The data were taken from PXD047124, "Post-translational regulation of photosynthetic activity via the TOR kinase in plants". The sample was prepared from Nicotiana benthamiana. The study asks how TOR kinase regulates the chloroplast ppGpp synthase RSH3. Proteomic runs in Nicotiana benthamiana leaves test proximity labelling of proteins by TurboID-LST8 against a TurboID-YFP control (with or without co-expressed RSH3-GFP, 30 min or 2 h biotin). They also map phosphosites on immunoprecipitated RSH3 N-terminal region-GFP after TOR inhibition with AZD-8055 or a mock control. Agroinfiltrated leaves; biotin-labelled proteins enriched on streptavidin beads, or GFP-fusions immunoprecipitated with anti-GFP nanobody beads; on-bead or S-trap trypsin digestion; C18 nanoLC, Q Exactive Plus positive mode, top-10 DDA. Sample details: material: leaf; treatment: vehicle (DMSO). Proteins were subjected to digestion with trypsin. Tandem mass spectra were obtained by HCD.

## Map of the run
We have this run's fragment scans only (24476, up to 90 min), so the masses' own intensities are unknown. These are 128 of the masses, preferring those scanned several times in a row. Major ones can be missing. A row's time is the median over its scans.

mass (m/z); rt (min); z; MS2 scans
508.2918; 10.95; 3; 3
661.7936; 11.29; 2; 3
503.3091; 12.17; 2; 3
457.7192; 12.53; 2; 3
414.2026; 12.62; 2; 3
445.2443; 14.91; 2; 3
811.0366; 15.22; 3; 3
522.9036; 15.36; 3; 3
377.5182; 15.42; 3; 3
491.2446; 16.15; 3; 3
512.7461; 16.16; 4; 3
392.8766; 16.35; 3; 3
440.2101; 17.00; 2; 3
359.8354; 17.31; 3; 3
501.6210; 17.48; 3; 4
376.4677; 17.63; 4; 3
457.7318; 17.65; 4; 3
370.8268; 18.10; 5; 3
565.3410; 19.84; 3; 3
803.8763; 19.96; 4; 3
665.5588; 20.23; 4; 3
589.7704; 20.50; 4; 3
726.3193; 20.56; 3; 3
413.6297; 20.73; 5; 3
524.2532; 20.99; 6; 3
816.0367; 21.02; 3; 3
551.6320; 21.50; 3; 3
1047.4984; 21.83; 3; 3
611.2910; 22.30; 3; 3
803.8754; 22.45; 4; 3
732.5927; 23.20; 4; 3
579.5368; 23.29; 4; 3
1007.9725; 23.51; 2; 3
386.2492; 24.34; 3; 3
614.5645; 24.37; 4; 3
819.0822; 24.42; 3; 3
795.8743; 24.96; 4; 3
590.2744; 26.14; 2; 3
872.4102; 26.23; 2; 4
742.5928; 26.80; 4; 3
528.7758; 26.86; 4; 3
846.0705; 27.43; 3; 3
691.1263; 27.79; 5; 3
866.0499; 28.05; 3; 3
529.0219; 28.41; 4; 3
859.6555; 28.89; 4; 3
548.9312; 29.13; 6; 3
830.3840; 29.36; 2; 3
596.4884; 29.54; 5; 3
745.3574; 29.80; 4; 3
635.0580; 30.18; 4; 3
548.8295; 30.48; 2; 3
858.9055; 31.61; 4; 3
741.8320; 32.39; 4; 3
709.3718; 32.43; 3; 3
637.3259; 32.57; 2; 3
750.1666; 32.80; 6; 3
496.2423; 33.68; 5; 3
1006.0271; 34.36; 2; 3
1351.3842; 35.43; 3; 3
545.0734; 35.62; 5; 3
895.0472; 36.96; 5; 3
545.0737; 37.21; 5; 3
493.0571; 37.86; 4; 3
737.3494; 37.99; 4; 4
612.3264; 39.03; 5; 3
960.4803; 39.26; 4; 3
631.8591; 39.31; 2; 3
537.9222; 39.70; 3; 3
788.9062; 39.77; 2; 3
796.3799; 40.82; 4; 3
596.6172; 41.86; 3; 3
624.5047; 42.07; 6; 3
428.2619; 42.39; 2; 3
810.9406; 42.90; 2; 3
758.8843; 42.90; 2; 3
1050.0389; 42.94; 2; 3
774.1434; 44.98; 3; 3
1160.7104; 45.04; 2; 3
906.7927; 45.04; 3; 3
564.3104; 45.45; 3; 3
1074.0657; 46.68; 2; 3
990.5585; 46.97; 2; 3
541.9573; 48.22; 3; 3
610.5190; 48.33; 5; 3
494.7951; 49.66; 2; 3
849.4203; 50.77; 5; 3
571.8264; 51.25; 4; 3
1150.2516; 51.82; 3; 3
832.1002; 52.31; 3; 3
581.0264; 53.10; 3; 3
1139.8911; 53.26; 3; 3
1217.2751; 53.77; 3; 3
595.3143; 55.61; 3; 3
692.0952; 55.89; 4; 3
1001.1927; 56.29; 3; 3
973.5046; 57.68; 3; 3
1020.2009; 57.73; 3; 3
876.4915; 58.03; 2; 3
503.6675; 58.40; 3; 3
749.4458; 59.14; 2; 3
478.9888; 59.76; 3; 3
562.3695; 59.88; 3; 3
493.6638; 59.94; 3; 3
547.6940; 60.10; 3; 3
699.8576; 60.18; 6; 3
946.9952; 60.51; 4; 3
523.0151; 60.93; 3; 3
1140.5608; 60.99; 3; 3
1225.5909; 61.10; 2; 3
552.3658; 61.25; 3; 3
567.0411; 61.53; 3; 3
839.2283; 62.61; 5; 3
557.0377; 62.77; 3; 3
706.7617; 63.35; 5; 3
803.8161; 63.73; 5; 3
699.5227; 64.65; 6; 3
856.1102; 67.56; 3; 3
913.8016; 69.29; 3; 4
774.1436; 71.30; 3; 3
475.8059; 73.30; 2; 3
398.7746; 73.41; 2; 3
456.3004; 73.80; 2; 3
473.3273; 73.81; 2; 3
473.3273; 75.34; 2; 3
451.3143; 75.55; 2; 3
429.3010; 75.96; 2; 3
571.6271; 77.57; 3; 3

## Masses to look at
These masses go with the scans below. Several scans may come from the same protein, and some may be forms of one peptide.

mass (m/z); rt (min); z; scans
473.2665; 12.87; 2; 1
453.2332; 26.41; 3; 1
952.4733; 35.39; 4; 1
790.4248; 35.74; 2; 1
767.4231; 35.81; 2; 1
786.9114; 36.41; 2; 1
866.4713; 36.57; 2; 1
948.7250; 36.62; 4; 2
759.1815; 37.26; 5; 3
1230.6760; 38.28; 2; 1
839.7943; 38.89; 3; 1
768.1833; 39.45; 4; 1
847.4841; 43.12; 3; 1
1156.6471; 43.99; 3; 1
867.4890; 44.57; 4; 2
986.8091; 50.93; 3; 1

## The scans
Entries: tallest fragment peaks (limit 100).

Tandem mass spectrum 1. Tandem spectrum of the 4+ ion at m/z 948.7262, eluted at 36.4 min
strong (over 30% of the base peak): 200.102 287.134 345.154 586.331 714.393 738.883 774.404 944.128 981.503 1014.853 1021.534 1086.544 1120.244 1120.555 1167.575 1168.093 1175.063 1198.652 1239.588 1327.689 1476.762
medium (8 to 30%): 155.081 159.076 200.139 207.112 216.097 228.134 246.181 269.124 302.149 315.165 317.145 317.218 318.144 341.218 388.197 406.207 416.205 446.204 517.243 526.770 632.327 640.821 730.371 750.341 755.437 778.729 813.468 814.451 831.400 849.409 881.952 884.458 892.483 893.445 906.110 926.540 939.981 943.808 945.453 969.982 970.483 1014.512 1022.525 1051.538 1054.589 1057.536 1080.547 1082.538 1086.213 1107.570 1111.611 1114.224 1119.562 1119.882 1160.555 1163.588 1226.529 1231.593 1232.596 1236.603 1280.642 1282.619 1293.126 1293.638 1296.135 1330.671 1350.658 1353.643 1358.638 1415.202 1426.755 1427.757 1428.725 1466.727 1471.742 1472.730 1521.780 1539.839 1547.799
Top hit: GAASFTSQVIIMNHPGQIGNGYAPVLDC(cam)HTSHIAVK at M+1
ID confidence: likely, 65%
Other possibilities: GAASFTSQVIIMNHPGQIGN(deam)GYAPVLDC(cam)HTSHIAVK - unlikely, 30%
The extra dalton could be deamidation or an isotope peak.
From: Elongation factor 1-alpha (P43643, Nicotiana tabacum)
Peak identities under the best match:
246.181 → y2
317.218 → y3
755.437 → y7
892.483 → y8
526.770 → y9^2
1167.575 → y10
1280.642 → y11
640.821 → y11^2
1476.762 → y13
738.883 → y13^2
1547.799 → y14
774.404 → y14^2
884.458 → y16^2
969.982 → y18^2
778.729 → y22^3
1293.126 → y24^2
1358.638 → y25^2
906.110 → y25^3
1415.202 → y26^2
943.808 → y26^3
1471.742 → y27^2
981.503 → y27^3
1014.512 → y28^3
1086.213 → y30^3
1119.882 → y31^3
200.102 → b3
287.134 → b4
750.341 → b8
849.409 → b9
730.371 → y13-NH3^2
269.124 → b4-H2O
517.243 → b6-H2O
831.400 → b9-H2O
945.453 → b10-NH3
315.165 → int(SQV)
317.145 → int(TSQ)
341.218 → int(QVI)
970.483 → y18^2 M+1
1014.853 → y28^3 M+1
1086.544 → y30^3 M+1
1293.638 → y24^2 M+1

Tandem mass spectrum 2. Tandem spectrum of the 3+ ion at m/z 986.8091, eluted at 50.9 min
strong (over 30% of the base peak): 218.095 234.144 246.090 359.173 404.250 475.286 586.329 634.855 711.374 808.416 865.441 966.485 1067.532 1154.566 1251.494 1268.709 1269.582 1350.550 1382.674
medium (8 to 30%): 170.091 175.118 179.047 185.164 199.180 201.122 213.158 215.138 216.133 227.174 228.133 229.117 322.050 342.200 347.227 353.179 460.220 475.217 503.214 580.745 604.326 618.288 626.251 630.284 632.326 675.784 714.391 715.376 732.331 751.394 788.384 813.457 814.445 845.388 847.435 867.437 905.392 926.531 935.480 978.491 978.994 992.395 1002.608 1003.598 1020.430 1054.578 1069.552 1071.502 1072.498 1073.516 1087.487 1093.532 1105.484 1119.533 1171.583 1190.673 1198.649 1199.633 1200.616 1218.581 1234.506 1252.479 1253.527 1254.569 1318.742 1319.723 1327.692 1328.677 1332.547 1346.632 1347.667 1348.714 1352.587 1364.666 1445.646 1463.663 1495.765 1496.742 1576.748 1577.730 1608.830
Top hit: NMITGTSQ(deam)ADC(cam)AVLIIDSTTGGFEAGISK
ID confidence: probable, 95%
Other possibilities: none found
From: Elongation factor 1-alpha (P43643, Nicotiana tabacum)
Peak identities:
234.144 → y2
347.227 → y3
404.250 → y4
475.286 → y5
604.326 → y6
751.394 → y7
808.416 → y8
865.441 → y9
966.485 → y10
1067.532 → y11
1154.566 → y12
1269.582 → y13
1382.674 → y14
1495.765 → y15
1608.830 → y16
246.090 → b2
359.173 → b3
460.220 → b4
618.288 → b6
905.392 → b9
1020.430 → b10
1251.494 → b12
1350.550 → b13
1463.663 → b14
1576.748 → b15
216.133 → y2-H2O
847.435 → y9-H2O
1364.666 → y14-H2O
1332.547 → b13-H2O
1445.646 → b14-H2O
218.095 → a2
185.164 → int(VL-CO)
199.180 → int(LI-CO)
201.122 → int(IS)
213.158 → int(VL)
215.138 → int(IT)
227.174 → int(LI)
229.117 → int(ID)
342.200 → int(IID)

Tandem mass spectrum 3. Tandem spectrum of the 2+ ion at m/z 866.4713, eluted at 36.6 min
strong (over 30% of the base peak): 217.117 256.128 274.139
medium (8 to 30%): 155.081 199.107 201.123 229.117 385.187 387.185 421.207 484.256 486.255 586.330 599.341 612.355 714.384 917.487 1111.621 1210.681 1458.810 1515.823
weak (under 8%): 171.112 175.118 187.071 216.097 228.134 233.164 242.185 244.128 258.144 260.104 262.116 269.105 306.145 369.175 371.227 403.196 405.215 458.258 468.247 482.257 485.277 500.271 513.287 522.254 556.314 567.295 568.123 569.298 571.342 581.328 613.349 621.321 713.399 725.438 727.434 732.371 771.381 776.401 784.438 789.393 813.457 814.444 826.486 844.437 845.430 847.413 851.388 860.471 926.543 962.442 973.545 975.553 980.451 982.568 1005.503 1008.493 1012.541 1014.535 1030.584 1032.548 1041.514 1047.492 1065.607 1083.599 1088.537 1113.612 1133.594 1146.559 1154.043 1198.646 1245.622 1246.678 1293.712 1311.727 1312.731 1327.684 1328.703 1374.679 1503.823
Top hit: VETGVLKPGMVVTFGPT
ID confidence: confident, 99%
Other possibilities: none found
From: Elongation factor 1-alpha (P43643, Nicotiana tabacum)
Peak identities:
217.117 → y2
274.139 → y3
421.207 → y4
522.254 → y5
621.321 → y6
1005.503 → y10
1133.594 → y11
567.295 → y11^2
1246.678 → y12
1503.823 → y15
229.117 → b2
387.185 → b4
486.255 → b5
599.341 → b6
727.434 → b7
1012.541 → b10
1111.621 → b11
556.314 → b11^2
1210.681 → b12
1311.727 → b13
1458.810 → b14
1515.823 → b15
199.107 → y2-H2O
256.128 → y3-H2O
403.196 → y4-H2O
369.175 → b4-H2O
468.247 → b5-H2O
581.328 → b6-H2O
1293.712 → b13-H2O
201.123 → a2
458.258 → a5
571.342 → a6
155.081 → int(PG)
242.185 → int(LK)
258.144 → int(TGV)
306.145 → int(TFG)
371.227 → int(TGVL)
385.187 → int(PGMV)
484.256 → int(PGMVV)
1312.731 → b13 M+1

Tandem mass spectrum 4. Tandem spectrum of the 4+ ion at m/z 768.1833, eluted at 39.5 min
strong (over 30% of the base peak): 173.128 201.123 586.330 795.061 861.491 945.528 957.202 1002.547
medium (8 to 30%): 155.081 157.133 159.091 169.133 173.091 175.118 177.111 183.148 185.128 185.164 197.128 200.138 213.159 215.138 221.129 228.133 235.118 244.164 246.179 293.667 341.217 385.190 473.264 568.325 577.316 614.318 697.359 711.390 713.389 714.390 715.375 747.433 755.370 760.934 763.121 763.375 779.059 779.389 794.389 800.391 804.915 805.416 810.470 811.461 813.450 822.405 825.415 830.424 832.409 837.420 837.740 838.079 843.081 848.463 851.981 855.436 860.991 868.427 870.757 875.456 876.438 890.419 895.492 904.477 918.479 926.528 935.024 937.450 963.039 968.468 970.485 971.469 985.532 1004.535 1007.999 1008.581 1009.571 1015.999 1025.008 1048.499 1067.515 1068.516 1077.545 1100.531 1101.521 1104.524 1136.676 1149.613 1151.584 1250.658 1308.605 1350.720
Top hit: TVPVGRVETGVLKPGMVVTFGPTGLTTEVK
ID confidence: probable, 90%
Other possibilities: none found
From: Elongation factor 1-alpha (P43643, Nicotiana tabacum)
Peak identities:
246.179 → y2
577.316 → y5
747.433 → y7
848.463 → y8
945.528 → y9
473.264 → y9^2
1002.547 → y10
1149.613 → y11
1250.658 → y12
957.202 → y28^3
201.123 → b2
811.461 → b16^2
860.991 → b17^2
985.532 → y10-NH3
851.981 → b17-H2O^2
173.128 → a2
385.190 → int(PGMV)
861.491 → b17^2 M+1

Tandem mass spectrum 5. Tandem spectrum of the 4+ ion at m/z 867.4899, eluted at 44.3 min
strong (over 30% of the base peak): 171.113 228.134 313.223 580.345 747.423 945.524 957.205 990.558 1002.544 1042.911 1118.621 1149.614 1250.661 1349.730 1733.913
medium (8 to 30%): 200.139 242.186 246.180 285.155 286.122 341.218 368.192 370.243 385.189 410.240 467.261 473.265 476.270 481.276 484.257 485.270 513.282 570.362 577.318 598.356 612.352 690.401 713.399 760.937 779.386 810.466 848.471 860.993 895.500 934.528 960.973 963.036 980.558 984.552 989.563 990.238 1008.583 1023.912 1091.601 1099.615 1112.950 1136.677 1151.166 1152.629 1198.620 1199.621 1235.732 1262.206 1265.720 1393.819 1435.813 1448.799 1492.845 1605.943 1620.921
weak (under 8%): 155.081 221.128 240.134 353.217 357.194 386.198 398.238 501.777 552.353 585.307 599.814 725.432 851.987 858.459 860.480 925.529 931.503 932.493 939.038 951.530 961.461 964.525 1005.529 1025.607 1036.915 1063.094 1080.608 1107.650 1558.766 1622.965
Relative to scan 4, the neutral mass is about 397.23 Da heavier. Recurring here: scan 4's y7, y8, y9, y9^2, y10, y11, y12 and y28^3. Moved by the same mass: scan 4's b2 to 598.356 (b7 here).
Top hit: IGGIGTVPVGRVETGVLKPGMVVTFGPTGLTTEVK
ID confidence: confident, 99%
Other possibilities: none found
From: Elongation factor 1-alpha (P43643, Nicotiana tabacum)
Peak identities:
246.180 → y2
476.270 → y4
577.318 → y5
690.401 → y6
747.423 → y7
848.471 → y8
945.524 → y9
473.265 → y9^2
1002.544 → y10
501.777 → y10^2
1149.614 → y11
1250.661 → y12
1349.730 → y13
1448.799 → y14
1733.913 → y17
931.503 → y18^2
957.205 → y28^3
1023.912 → y30^3
1042.911 → y31^3
1080.608 → y32^3
1099.615 → y33^3
1118.621 → y34^3
171.113 → b2
228.134 → b3
341.218 → b4
398.238 → b5
598.356 → b7
1492.845 → b16
1605.943 → b17
858.459 → y17-H2O^2
481.276 → b6-H2O
580.345 → b7-H2O
200.139 → a3
313.223 → a4
370.243 → a5
570.362 → a7
155.081 → int(PG)
242.186 → int(LK)
285.155 → int(GGIG)
286.122 → int(PGM)
353.217 → int(VPVG)
385.189 → int(PGMV)
484.257 → int(PGMVV)
585.307 → int(PGMVVT)

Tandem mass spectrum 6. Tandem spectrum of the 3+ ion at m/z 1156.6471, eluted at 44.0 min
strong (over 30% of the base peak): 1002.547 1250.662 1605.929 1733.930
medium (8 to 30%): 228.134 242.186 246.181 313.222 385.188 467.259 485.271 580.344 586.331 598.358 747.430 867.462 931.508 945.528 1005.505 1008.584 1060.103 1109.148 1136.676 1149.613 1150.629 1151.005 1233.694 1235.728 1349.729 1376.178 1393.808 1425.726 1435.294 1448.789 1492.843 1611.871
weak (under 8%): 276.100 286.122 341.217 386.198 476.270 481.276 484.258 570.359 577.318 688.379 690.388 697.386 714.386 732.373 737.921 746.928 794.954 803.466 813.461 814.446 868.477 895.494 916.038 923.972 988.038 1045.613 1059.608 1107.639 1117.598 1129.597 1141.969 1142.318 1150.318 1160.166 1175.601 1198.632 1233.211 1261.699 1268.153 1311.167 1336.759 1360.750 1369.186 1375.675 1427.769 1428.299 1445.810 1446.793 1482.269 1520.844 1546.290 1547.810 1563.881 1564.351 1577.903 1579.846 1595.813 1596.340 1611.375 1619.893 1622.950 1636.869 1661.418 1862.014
Top hit: IGGIGTVPVGRVETGVLKPGMVVTFGPTGLTTEVK at M+1
ID confidence: confident, 99%
Other possibilities: none found
From: Elongation factor 1-alpha (P43643, Nicotiana tabacum)
Peak identities:
246.181 → y2
476.270 → y4
577.318 → y5
747.430 → y7
945.528 → y9
1002.547 → y10
1149.613 → y11
1250.662 → y12
1349.729 → y13
1448.789 → y14
1579.846 → y15
1636.869 → y16
1733.930 → y17
867.462 → y17^2
1862.014 → y18
931.508 → y18^2
988.038 → y19^2
1435.294 → y28^2
1563.881 → y31^2
228.134 → b3
341.217 → b4
598.358 → b7
1235.728 → b13
1336.759 → b14
697.386 → b15^2
1492.843 → b16
746.928 → b16^2
1605.929 → b17
803.466 → b17^2
916.038 → b19^2
1059.608 → b22^2
1109.148 → b23^2
1233.211 → b25^2
1261.699 → b26^2
1360.750 → b28^2
1445.810 → b30^2
1611.375 → b33^2
1611.871 → y32-NH3^2
481.276 → b6-H2O
580.344 → b7-H2O
688.379 → b15-H2O^2
737.921 → b16-H2O^2
794.954 → b17-NH3^2
313.222 → a4
570.359 → a7
1150.318 → parent-H2O^3
1150.629 → parent-NH3^3
242.186 → int(LK)
286.122 → int(PGM)
385.188 → int(PGMV)
484.258 → int(PGMVV)
1060.103 → b22^2 M+1

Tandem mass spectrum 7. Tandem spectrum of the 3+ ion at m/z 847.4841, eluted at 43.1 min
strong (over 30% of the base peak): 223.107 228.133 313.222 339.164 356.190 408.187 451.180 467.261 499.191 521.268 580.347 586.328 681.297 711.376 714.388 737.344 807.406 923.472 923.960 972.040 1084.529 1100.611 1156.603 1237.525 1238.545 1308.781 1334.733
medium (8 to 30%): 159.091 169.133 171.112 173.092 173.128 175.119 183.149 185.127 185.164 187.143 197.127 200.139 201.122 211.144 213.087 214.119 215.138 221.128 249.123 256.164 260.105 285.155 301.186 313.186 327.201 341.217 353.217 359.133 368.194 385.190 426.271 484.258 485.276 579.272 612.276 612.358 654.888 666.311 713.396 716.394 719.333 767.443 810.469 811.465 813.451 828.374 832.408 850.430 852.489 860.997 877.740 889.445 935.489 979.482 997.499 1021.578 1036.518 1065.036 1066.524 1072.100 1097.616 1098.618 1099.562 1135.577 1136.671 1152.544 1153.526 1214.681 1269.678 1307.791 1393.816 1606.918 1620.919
Against scan 5, the neutral mass is about 926.50 Da lighter. Recurring here: scan 5's b2, b3 and b4. Moved by the same mass: that scan's y17 to 807.406 (y8 here).
Top hit: IGGIGTVPVGRVETGVLKPGMVVTFG
ID confidence: probable, 90%
Other possibilities: none found
From: Elongation factor 1-alpha (P43643, Nicotiana tabacum)
Peak identities:
223.107 → y2
807.406 → y8
935.489 → y9
972.040 → y19^2
1021.578 → y20^2
1072.100 → y21^2
1100.611 → y22^2
171.112 → b2
228.133 → b3
341.217 → b4
580.347 → b7-H2O
200.139 → a3
313.222 → a4

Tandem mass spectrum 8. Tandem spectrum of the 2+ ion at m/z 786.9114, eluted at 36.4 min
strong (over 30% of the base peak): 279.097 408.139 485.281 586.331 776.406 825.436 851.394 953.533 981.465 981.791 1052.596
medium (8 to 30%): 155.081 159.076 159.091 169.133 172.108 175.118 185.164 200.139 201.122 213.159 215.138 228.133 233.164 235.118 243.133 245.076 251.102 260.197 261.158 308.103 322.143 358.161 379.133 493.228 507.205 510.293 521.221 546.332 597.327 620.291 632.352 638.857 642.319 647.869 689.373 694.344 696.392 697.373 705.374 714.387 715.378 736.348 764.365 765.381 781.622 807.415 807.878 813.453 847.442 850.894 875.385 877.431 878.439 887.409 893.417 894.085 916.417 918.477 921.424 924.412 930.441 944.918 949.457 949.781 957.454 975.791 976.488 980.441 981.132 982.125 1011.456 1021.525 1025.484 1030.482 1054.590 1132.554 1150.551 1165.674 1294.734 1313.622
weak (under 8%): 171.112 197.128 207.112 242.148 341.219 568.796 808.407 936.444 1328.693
Top hit: YDEIVKEVSSYLK
ID confidence: confident, 99%
Other possibilities: none found
From: Elongation factor 1-alpha (P43643, Nicotiana tabacum)
Peak identities:
260.197 → y2
510.293 → y4
597.327 → y5
696.392 → y6
825.436 → y7
953.533 → y8
1052.596 → y9
1165.674 → y10
1294.734 → y11
647.869 → y11^2
705.374 → y12^2
279.097 → b2
408.139 → b3
521.221 → b4
620.291 → b5
877.431 → b7
976.488 → b8
1150.551 → b10
1313.622 → b11
807.415 → y7-H2O
808.407 → y7-NH3
638.857 → y11-H2O^2
1132.554 → b10-H2O
251.102 → a2
493.228 → a4
358.161 → int(DEI)

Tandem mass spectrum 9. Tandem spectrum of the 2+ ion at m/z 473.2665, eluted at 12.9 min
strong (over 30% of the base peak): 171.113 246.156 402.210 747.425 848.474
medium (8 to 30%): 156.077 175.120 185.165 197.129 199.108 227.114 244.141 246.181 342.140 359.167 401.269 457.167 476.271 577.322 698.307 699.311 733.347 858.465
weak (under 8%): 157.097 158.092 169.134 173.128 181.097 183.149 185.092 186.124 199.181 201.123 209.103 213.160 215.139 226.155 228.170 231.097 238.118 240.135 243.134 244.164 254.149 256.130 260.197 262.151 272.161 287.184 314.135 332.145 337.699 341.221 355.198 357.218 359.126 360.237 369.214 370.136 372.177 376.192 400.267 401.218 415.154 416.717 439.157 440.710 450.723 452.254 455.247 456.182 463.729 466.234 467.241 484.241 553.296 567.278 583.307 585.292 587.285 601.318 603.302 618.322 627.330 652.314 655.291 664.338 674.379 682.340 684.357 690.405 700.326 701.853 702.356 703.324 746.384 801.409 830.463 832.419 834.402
Compared with scan 4, this peptide measures about 2124.19 Da lighter. Recurring here: that scan's y2, y5, y7 and y8.
Top hit: PTGLTTEVK
ID confidence: confident, 99%
Other possibilities: none found
From: Elongation factor 1-alpha (P43643, Nicotiana tabacum)
Peak identities:
246.181 → y2
476.271 → y4
577.322 → y5
690.405 → y6
747.425 → y7
848.474 → y8
199.108 → b2
256.130 → b3
369.214 → b4
228.170 → y2-H2O
357.218 → y3-H2O
830.463 → y8-H2O
181.097 → b2-H2O
238.118 → b3-H2O
452.254 → b5-H2O
553.296 → b6-H2O
682.340 → b7-H2O
171.113 → a2
341.221 → a4
254.149 → int(TGL-H2O)
272.161 → int(TGL)
314.135 → int(TTE-H2O)
332.145 → int(TTE)

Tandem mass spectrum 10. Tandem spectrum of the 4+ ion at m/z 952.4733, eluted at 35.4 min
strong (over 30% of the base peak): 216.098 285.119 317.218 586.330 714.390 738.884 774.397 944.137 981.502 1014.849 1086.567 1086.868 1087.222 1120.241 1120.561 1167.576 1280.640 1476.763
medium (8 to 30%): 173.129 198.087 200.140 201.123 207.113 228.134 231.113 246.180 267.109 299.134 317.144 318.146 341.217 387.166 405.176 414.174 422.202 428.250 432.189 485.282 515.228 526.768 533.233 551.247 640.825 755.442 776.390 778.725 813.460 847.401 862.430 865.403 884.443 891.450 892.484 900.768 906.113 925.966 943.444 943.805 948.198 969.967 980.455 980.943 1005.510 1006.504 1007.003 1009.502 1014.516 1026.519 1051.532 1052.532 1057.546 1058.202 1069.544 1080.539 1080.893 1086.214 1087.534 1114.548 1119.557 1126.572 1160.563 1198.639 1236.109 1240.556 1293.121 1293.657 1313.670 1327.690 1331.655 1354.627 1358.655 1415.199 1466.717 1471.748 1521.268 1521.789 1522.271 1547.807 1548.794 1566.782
Top hit: GASSFTSQVIIMNHPGQIGNGYAPVLDC(cam)HTSHIAVK
ID confidence: confident, 99%
Other possibilities: none found
From: a variant or close relative of Elongation factor 1-alpha (P43643, Nicotiana tabacum)
Peak identities:
246.180 → y2
317.218 → y3
755.442 → y7
892.484 → y8
1052.532 → y9
526.768 → y9^2
1280.640 → y11
640.825 → y11^2
1476.763 → y13
738.884 → y13^2
1547.807 → y14
774.397 → y14^2
884.443 → y16^2
969.967 → y18^2
1026.519 → y19^2
778.725 → y22^3
1236.109 → y23^2
1293.121 → y24^2
862.430 → y24^3
1358.655 → y25^2
906.113 → y25^3
1415.199 → y26^2
943.805 → y26^3
1471.748 → y27^2
981.502 → y27^3
1521.268 → y28^2
1014.516 → y28^3
1086.214 → y30^3
216.098 → b3
551.247 → b6
865.403 → b9
198.087 → b3-H2O
285.119 → b4-H2O
432.189 → b5-H2O
533.233 → b6-H2O
847.401 → b9-H2O
925.966 → b18-H2O^2
200.140 → int(QV-CO)
228.134 → int(QV)
299.134 → int(TSQ-H2O)
317.144 → int(TSQ)
341.217 → int(QVI)
428.250 → int(SQVI)
944.137 → y26^3 M+1
1014.849 → y28^3 M+1

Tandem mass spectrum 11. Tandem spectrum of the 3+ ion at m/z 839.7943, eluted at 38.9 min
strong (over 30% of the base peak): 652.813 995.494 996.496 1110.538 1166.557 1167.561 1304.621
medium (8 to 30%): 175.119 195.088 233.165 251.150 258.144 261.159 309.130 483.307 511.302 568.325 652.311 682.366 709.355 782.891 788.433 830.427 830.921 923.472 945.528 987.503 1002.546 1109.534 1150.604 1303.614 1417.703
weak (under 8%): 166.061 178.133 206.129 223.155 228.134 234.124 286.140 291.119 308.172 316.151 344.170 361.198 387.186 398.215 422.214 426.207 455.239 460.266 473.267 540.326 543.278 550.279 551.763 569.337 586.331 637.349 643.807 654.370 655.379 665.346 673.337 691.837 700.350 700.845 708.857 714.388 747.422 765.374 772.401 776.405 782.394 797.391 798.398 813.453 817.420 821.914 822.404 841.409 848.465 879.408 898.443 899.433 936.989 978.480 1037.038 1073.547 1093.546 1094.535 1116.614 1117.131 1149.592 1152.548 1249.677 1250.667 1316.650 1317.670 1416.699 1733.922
Top hit: (cam)-VETGVLKPGMVVTFGPTGLTTEVK
ID confidence: possible, 40%
Other possibilities: none found
From: Elongation factor 1-alpha (P43643, Nicotiana tabacum), if the peptide is right
Peak identities:
747.422 → y7
848.465 → y8
945.528 → y9
473.267 → y9^2
1002.546 → y10
1250.667 → y12
1733.922 → y17
1116.614 → y22^2
286.140 → b2
387.186 → b3
543.278 → b5
426.207 → b4-H2O
1249.677 → b12-H2O
258.144 → a2

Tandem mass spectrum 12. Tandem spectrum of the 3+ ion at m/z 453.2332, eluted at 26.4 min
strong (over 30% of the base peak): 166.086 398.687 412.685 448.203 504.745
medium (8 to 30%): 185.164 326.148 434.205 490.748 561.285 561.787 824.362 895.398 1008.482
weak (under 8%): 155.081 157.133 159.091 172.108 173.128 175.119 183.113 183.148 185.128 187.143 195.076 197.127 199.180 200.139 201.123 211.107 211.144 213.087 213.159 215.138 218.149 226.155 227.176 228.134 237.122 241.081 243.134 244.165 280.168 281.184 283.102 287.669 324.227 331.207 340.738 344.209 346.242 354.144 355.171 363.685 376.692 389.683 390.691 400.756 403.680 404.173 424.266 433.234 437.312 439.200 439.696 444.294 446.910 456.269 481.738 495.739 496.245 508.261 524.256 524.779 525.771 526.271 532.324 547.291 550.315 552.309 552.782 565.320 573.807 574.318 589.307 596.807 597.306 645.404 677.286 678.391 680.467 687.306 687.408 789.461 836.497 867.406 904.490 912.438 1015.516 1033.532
Top hit: DGQTREHALLAF
ID confidence: confident, 99%
Other possibilities: none found
From: Elongation factor 1-alpha (P43643, Nicotiana tabacum)
Peak identities:
166.086 → y1
237.122 → y2
687.306 → b6
824.362 → b7
412.685 → b7^2
895.398 → b8
448.203 → b8^2
1008.482 → b9
504.745 → b9^2
561.285 → b10^2
596.807 → b11^2
283.102 → b3-H2O
403.680 → b7-H2O^2
404.173 → b7-NH3^2
439.200 → b8-H2O^2
495.739 → b9-H2O^2
867.406 → a8
157.133 → int(AL-CO)
185.128 → int(AL)
199.180 → int(LL-CO)
227.176 → int(LL)
524.256 → int(TREH)
561.787 → b10^2 M+1
597.306 → b11^2 M+1

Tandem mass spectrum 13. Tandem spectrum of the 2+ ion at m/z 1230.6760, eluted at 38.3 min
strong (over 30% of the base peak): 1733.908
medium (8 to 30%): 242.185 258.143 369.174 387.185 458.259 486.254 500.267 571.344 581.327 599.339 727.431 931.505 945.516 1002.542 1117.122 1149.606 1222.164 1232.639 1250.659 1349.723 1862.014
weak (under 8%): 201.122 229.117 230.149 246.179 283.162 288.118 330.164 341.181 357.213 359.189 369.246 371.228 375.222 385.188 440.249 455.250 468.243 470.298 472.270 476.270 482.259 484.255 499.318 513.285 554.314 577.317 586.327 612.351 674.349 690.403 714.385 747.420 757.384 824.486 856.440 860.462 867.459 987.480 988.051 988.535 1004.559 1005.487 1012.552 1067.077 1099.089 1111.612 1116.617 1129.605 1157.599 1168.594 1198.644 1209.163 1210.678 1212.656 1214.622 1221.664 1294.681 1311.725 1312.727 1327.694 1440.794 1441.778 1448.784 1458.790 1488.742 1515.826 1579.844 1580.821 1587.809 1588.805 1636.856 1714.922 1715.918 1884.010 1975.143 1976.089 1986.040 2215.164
Compared with scan 4, this peptide measures about 609.37 Da lighter. The peaks in common include that scan's y2, y5, y7, y9, y10, y11 and y12.
Top hit: VETGVLKPGMVVTFGPTGLTTEVK
ID confidence: confident, 99%
Other possibilities: none found
From: Elongation factor 1-alpha (P43643, Nicotiana tabacum)
Peak identities:
246.179 → y2
375.222 → y3
476.270 → y4
577.317 → y5
690.403 → y6
747.420 → y7
945.516 → y9
1002.542 → y10
1149.606 → y11
1250.659 → y12
1349.723 → y13
1448.784 → y14
1579.844 → y15
1636.856 → y16
1733.908 → y17
867.459 → y17^2
1862.014 → y18
931.505 → y18^2
988.051 → y19^2
1116.617 → y22^2
229.117 → b2
330.164 → b3
387.185 → b4
486.254 → b5
599.339 → b6
727.431 → b7
824.486 → b8
1012.552 → b10
1111.612 → b11
1210.678 → b12
1311.725 → b13
1458.790 → b14
1515.826 → b15
1884.010 → b19
2215.164 → b22
1157.599 → b23^2
357.213 → y3-H2O
458.259 → y4-H2O
1232.639 → y12-H2O
1715.918 → y17-H2O
369.174 → b4-H2O
468.243 → b5-H2O
581.327 → b6-H2O
1440.794 → b14-H2O
1441.778 → b14-NH3
1099.089 → b22-H2O^2
201.122 → a2
359.189 → a4
571.344 → a6
1221.664 → parent-H2O^2
1222.164 → parent-NH3^2
242.185 → int(LK)
258.143 → int(TGV)
288.118 → int(ETG)
371.228 → int(TGVL)
385.188 → int(PGMV)
484.255 → int(PGMVV)
1117.122 → y22^2 M+1
1312.727 → b13 M+1

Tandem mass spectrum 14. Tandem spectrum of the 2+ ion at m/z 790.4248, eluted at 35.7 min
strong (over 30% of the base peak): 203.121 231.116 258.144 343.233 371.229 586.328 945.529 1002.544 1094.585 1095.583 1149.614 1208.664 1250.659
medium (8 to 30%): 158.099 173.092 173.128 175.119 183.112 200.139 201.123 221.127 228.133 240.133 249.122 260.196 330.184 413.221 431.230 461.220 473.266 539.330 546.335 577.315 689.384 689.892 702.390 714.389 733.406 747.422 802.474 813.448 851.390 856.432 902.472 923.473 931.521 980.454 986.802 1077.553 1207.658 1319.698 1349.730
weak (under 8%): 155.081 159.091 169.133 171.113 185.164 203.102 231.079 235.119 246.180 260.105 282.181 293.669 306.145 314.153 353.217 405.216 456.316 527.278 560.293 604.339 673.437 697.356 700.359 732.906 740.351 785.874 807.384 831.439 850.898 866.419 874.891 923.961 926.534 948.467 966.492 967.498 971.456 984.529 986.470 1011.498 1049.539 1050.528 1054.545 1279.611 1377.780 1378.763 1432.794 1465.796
Relative to scan 9, the neutral mass is about 634.32 Da heavier. Shared peaks include scan 9's y2, y5 and y7.
Top hit: MVVTFGPTGLTTEVK
ID confidence: confident, 99%
Other possibilities: none found
From: Elongation factor 1-alpha (P43643, Nicotiana tabacum)
Peak identities:
246.180 → y2
577.315 → y5
747.422 → y7
945.529 → y9
473.266 → y9^2
1002.544 → y10
1149.614 → y11
1250.659 → y12
1349.730 → y13
231.116 → b2
330.184 → b3
431.230 → b4
831.439 → y8-NH3
984.529 → y10-H2O
413.221 → b4-H2O
560.293 → b5-H2O
203.121 → a2
306.145 → int(TFG)

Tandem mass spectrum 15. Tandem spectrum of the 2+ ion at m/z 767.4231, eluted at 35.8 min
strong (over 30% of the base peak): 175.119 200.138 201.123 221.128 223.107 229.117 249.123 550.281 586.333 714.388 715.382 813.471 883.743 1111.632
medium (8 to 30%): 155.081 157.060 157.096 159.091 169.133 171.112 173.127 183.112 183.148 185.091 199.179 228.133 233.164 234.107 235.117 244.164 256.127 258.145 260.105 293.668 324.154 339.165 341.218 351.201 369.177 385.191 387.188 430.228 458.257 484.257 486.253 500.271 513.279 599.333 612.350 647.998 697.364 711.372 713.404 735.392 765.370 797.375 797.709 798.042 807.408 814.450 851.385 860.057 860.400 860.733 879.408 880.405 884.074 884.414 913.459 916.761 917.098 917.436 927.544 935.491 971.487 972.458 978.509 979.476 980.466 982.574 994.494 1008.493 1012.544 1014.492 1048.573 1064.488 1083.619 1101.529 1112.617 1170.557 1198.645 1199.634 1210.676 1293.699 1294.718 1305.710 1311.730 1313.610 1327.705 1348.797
Relative to scan 3, this peptide measures about 198.10 Da lighter. Recurring here: scan 3's b2, b4, b5, b6, b10, b11, b12 and b13. Moved by the same mass: that scan's y4 to 223.107 (y2 here), y5 to 324.154 (y3 here), y10 to 807.408 (y8 here), y11 to 935.491 (y9 here), y12 to 1048.573 (y10 here).
Top hit: VETGVLKPGMVVTFG
ID confidence: confident, 99%
Other possibilities: none found
From: Elongation factor 1-alpha (P43643, Nicotiana tabacum)
Peak identities:
223.107 → y2
324.154 → y3
807.408 → y8
935.491 → y9
1048.573 → y10
1305.710 → y13
229.117 → b2
387.188 → b4
486.253 → b5
599.333 → b6
1012.544 → b10
1111.632 → b11
1210.676 → b12
1311.730 → b13
369.177 → b4-H2O
1293.699 → b13-H2O
1294.718 → b13-NH3
201.123 → a2
458.257 → a5
1083.619 → a11
258.145 → int(TGV)
385.191 → int(PGMV)
484.257 → int(PGMVV)

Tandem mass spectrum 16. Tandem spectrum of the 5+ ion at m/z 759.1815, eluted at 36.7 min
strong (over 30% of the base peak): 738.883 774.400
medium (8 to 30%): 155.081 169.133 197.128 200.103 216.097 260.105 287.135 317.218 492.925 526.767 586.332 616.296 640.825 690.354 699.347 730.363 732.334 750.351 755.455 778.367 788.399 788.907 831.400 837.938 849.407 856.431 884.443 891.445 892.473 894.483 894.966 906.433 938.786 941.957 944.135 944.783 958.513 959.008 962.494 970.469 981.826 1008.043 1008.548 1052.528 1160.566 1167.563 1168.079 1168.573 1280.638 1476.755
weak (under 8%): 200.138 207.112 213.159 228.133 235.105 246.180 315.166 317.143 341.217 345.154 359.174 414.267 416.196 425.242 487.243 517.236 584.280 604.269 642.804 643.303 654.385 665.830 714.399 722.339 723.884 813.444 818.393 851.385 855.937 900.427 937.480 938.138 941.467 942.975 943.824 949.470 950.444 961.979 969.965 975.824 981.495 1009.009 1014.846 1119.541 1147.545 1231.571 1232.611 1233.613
Top hit: GAASFTSQVIIMNHPGQIGN(deam)GYAPVLDC(cam)HTSHIAVK
ID confidence: probable, 90%
Other possibilities: none found
From: Elongation factor 1-alpha (P43643, Nicotiana tabacum)
Peak identities:
246.180 → y2
317.218 → y3
654.385 → y6
1052.528 → y9
526.767 → y9^2
1167.563 → y10
584.280 → y10^2
1280.638 → y11
640.825 → y11^2
690.354 → y12^2
1476.755 → y13
738.883 → y13^2
492.925 → y13^3
774.400 → y14^2
855.937 → y15^2
884.443 → y16^2
941.957 → y17^2
970.469 → y18^2
1119.541 → y21^2
1168.079 → y22^2
906.433 → y25^3
944.135 → y26^3
981.826 → y27^3
1014.846 → y28^3
200.103 → b3
287.135 → b4
849.407 → b9
962.494 → b10
730.363 → y13-NH3^2
416.196 → b5-H2O
517.236 → b6-H2O
604.269 → b7-H2O
732.334 → b8-H2O
831.400 → b9-H2O
155.081 → int(PG)
169.133 → int(PV-CO)
197.128 → int(PV)
200.138 → int(QV-CO)
207.112 → int(SF-CO)
213.159 → int(VI)
216.097 → int(SQ)
228.133 → int(QV)
235.105 → int(SF)
315.166 → int(SQV)
317.143 → int(TSQ)
341.217 → int(QVI)
359.174 → int(IMN)
425.242 → int(PVLD)
856.431 → y15^2 M+1
1168.573 → y22^2 M+1

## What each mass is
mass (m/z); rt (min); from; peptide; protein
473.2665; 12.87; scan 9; PTGLTTEVK; Elongation factor 1-alpha (P43643)
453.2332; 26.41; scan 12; DGQTREHALLAF; Elongation factor 1-alpha (P43643)
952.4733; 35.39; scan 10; GASSFTSQVIIMNHPGQIGNGYAPVLDC(cam)HTSHIAVK; a variant or close relative of Elongation factor 1-alpha (P43643)
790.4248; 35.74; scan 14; MVVTFGPTGLTTEVK; Elongation factor 1-alpha (P43643)
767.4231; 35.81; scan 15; VETGVLKPGMVVTFG; Elongation factor 1-alpha (P43643)
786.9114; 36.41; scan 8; YDEIVKEVSSYLK; Elongation factor 1-alpha (P43643)
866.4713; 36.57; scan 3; VETGVLKPGMVVTFGPT; Elongation factor 1-alpha (P43643)
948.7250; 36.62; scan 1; GAASFTSQVIIMNHPGQIGNGYAPVLDC(cam)HTSHIAVK at M+1 (uncertain); Elongation factor 1-alpha (P43643)
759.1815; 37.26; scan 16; GAASFTSQVIIMNHPGQIGN(deam)GYAPVLDC(cam)HTSHIAVK; Elongation factor 1-alpha (P43643)
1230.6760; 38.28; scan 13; VETGVLKPGMVVTFGPTGLTTEVK; Elongation factor 1-alpha (P43643)
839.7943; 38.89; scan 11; (cam)-VETGVLKPGMVVTFGPTGLTTEVK (only a guess); Elongation factor 1-alpha (P43643), if the peptide is right
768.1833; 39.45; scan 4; TVPVGRVETGVLKPGMVVTFGPTGLTTEVK; Elongation factor 1-alpha (P43643)
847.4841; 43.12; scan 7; IGGIGTVPVGRVETGVLKPGMVVTFG; Elongation factor 1-alpha (P43643)
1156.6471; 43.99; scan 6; IGGIGTVPVGRVETGVLKPGMVVTFGPTGLTTEVK at M+1; Elongation factor 1-alpha (P43643)
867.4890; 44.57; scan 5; IGGIGTVPVGRVETGVLKPGMVVTFGPTGLTTEVK; Elongation factor 1-alpha (P43643)
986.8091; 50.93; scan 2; NMITGTSQ(deam)ADC(cam)AVLIIDSTTGGFEAGISK; Elongation factor 1-alpha (P43643)

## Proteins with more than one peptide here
- Scans 1, 2, 3, 4, 5, 6, 7, 8, 9, 10, 12, 13, 14, 15 and 16: 13 peptides of Elongation factor 1-alpha (P43643, Nicotiana tabacum) or of its close relatives. Scan 11 may belong here too.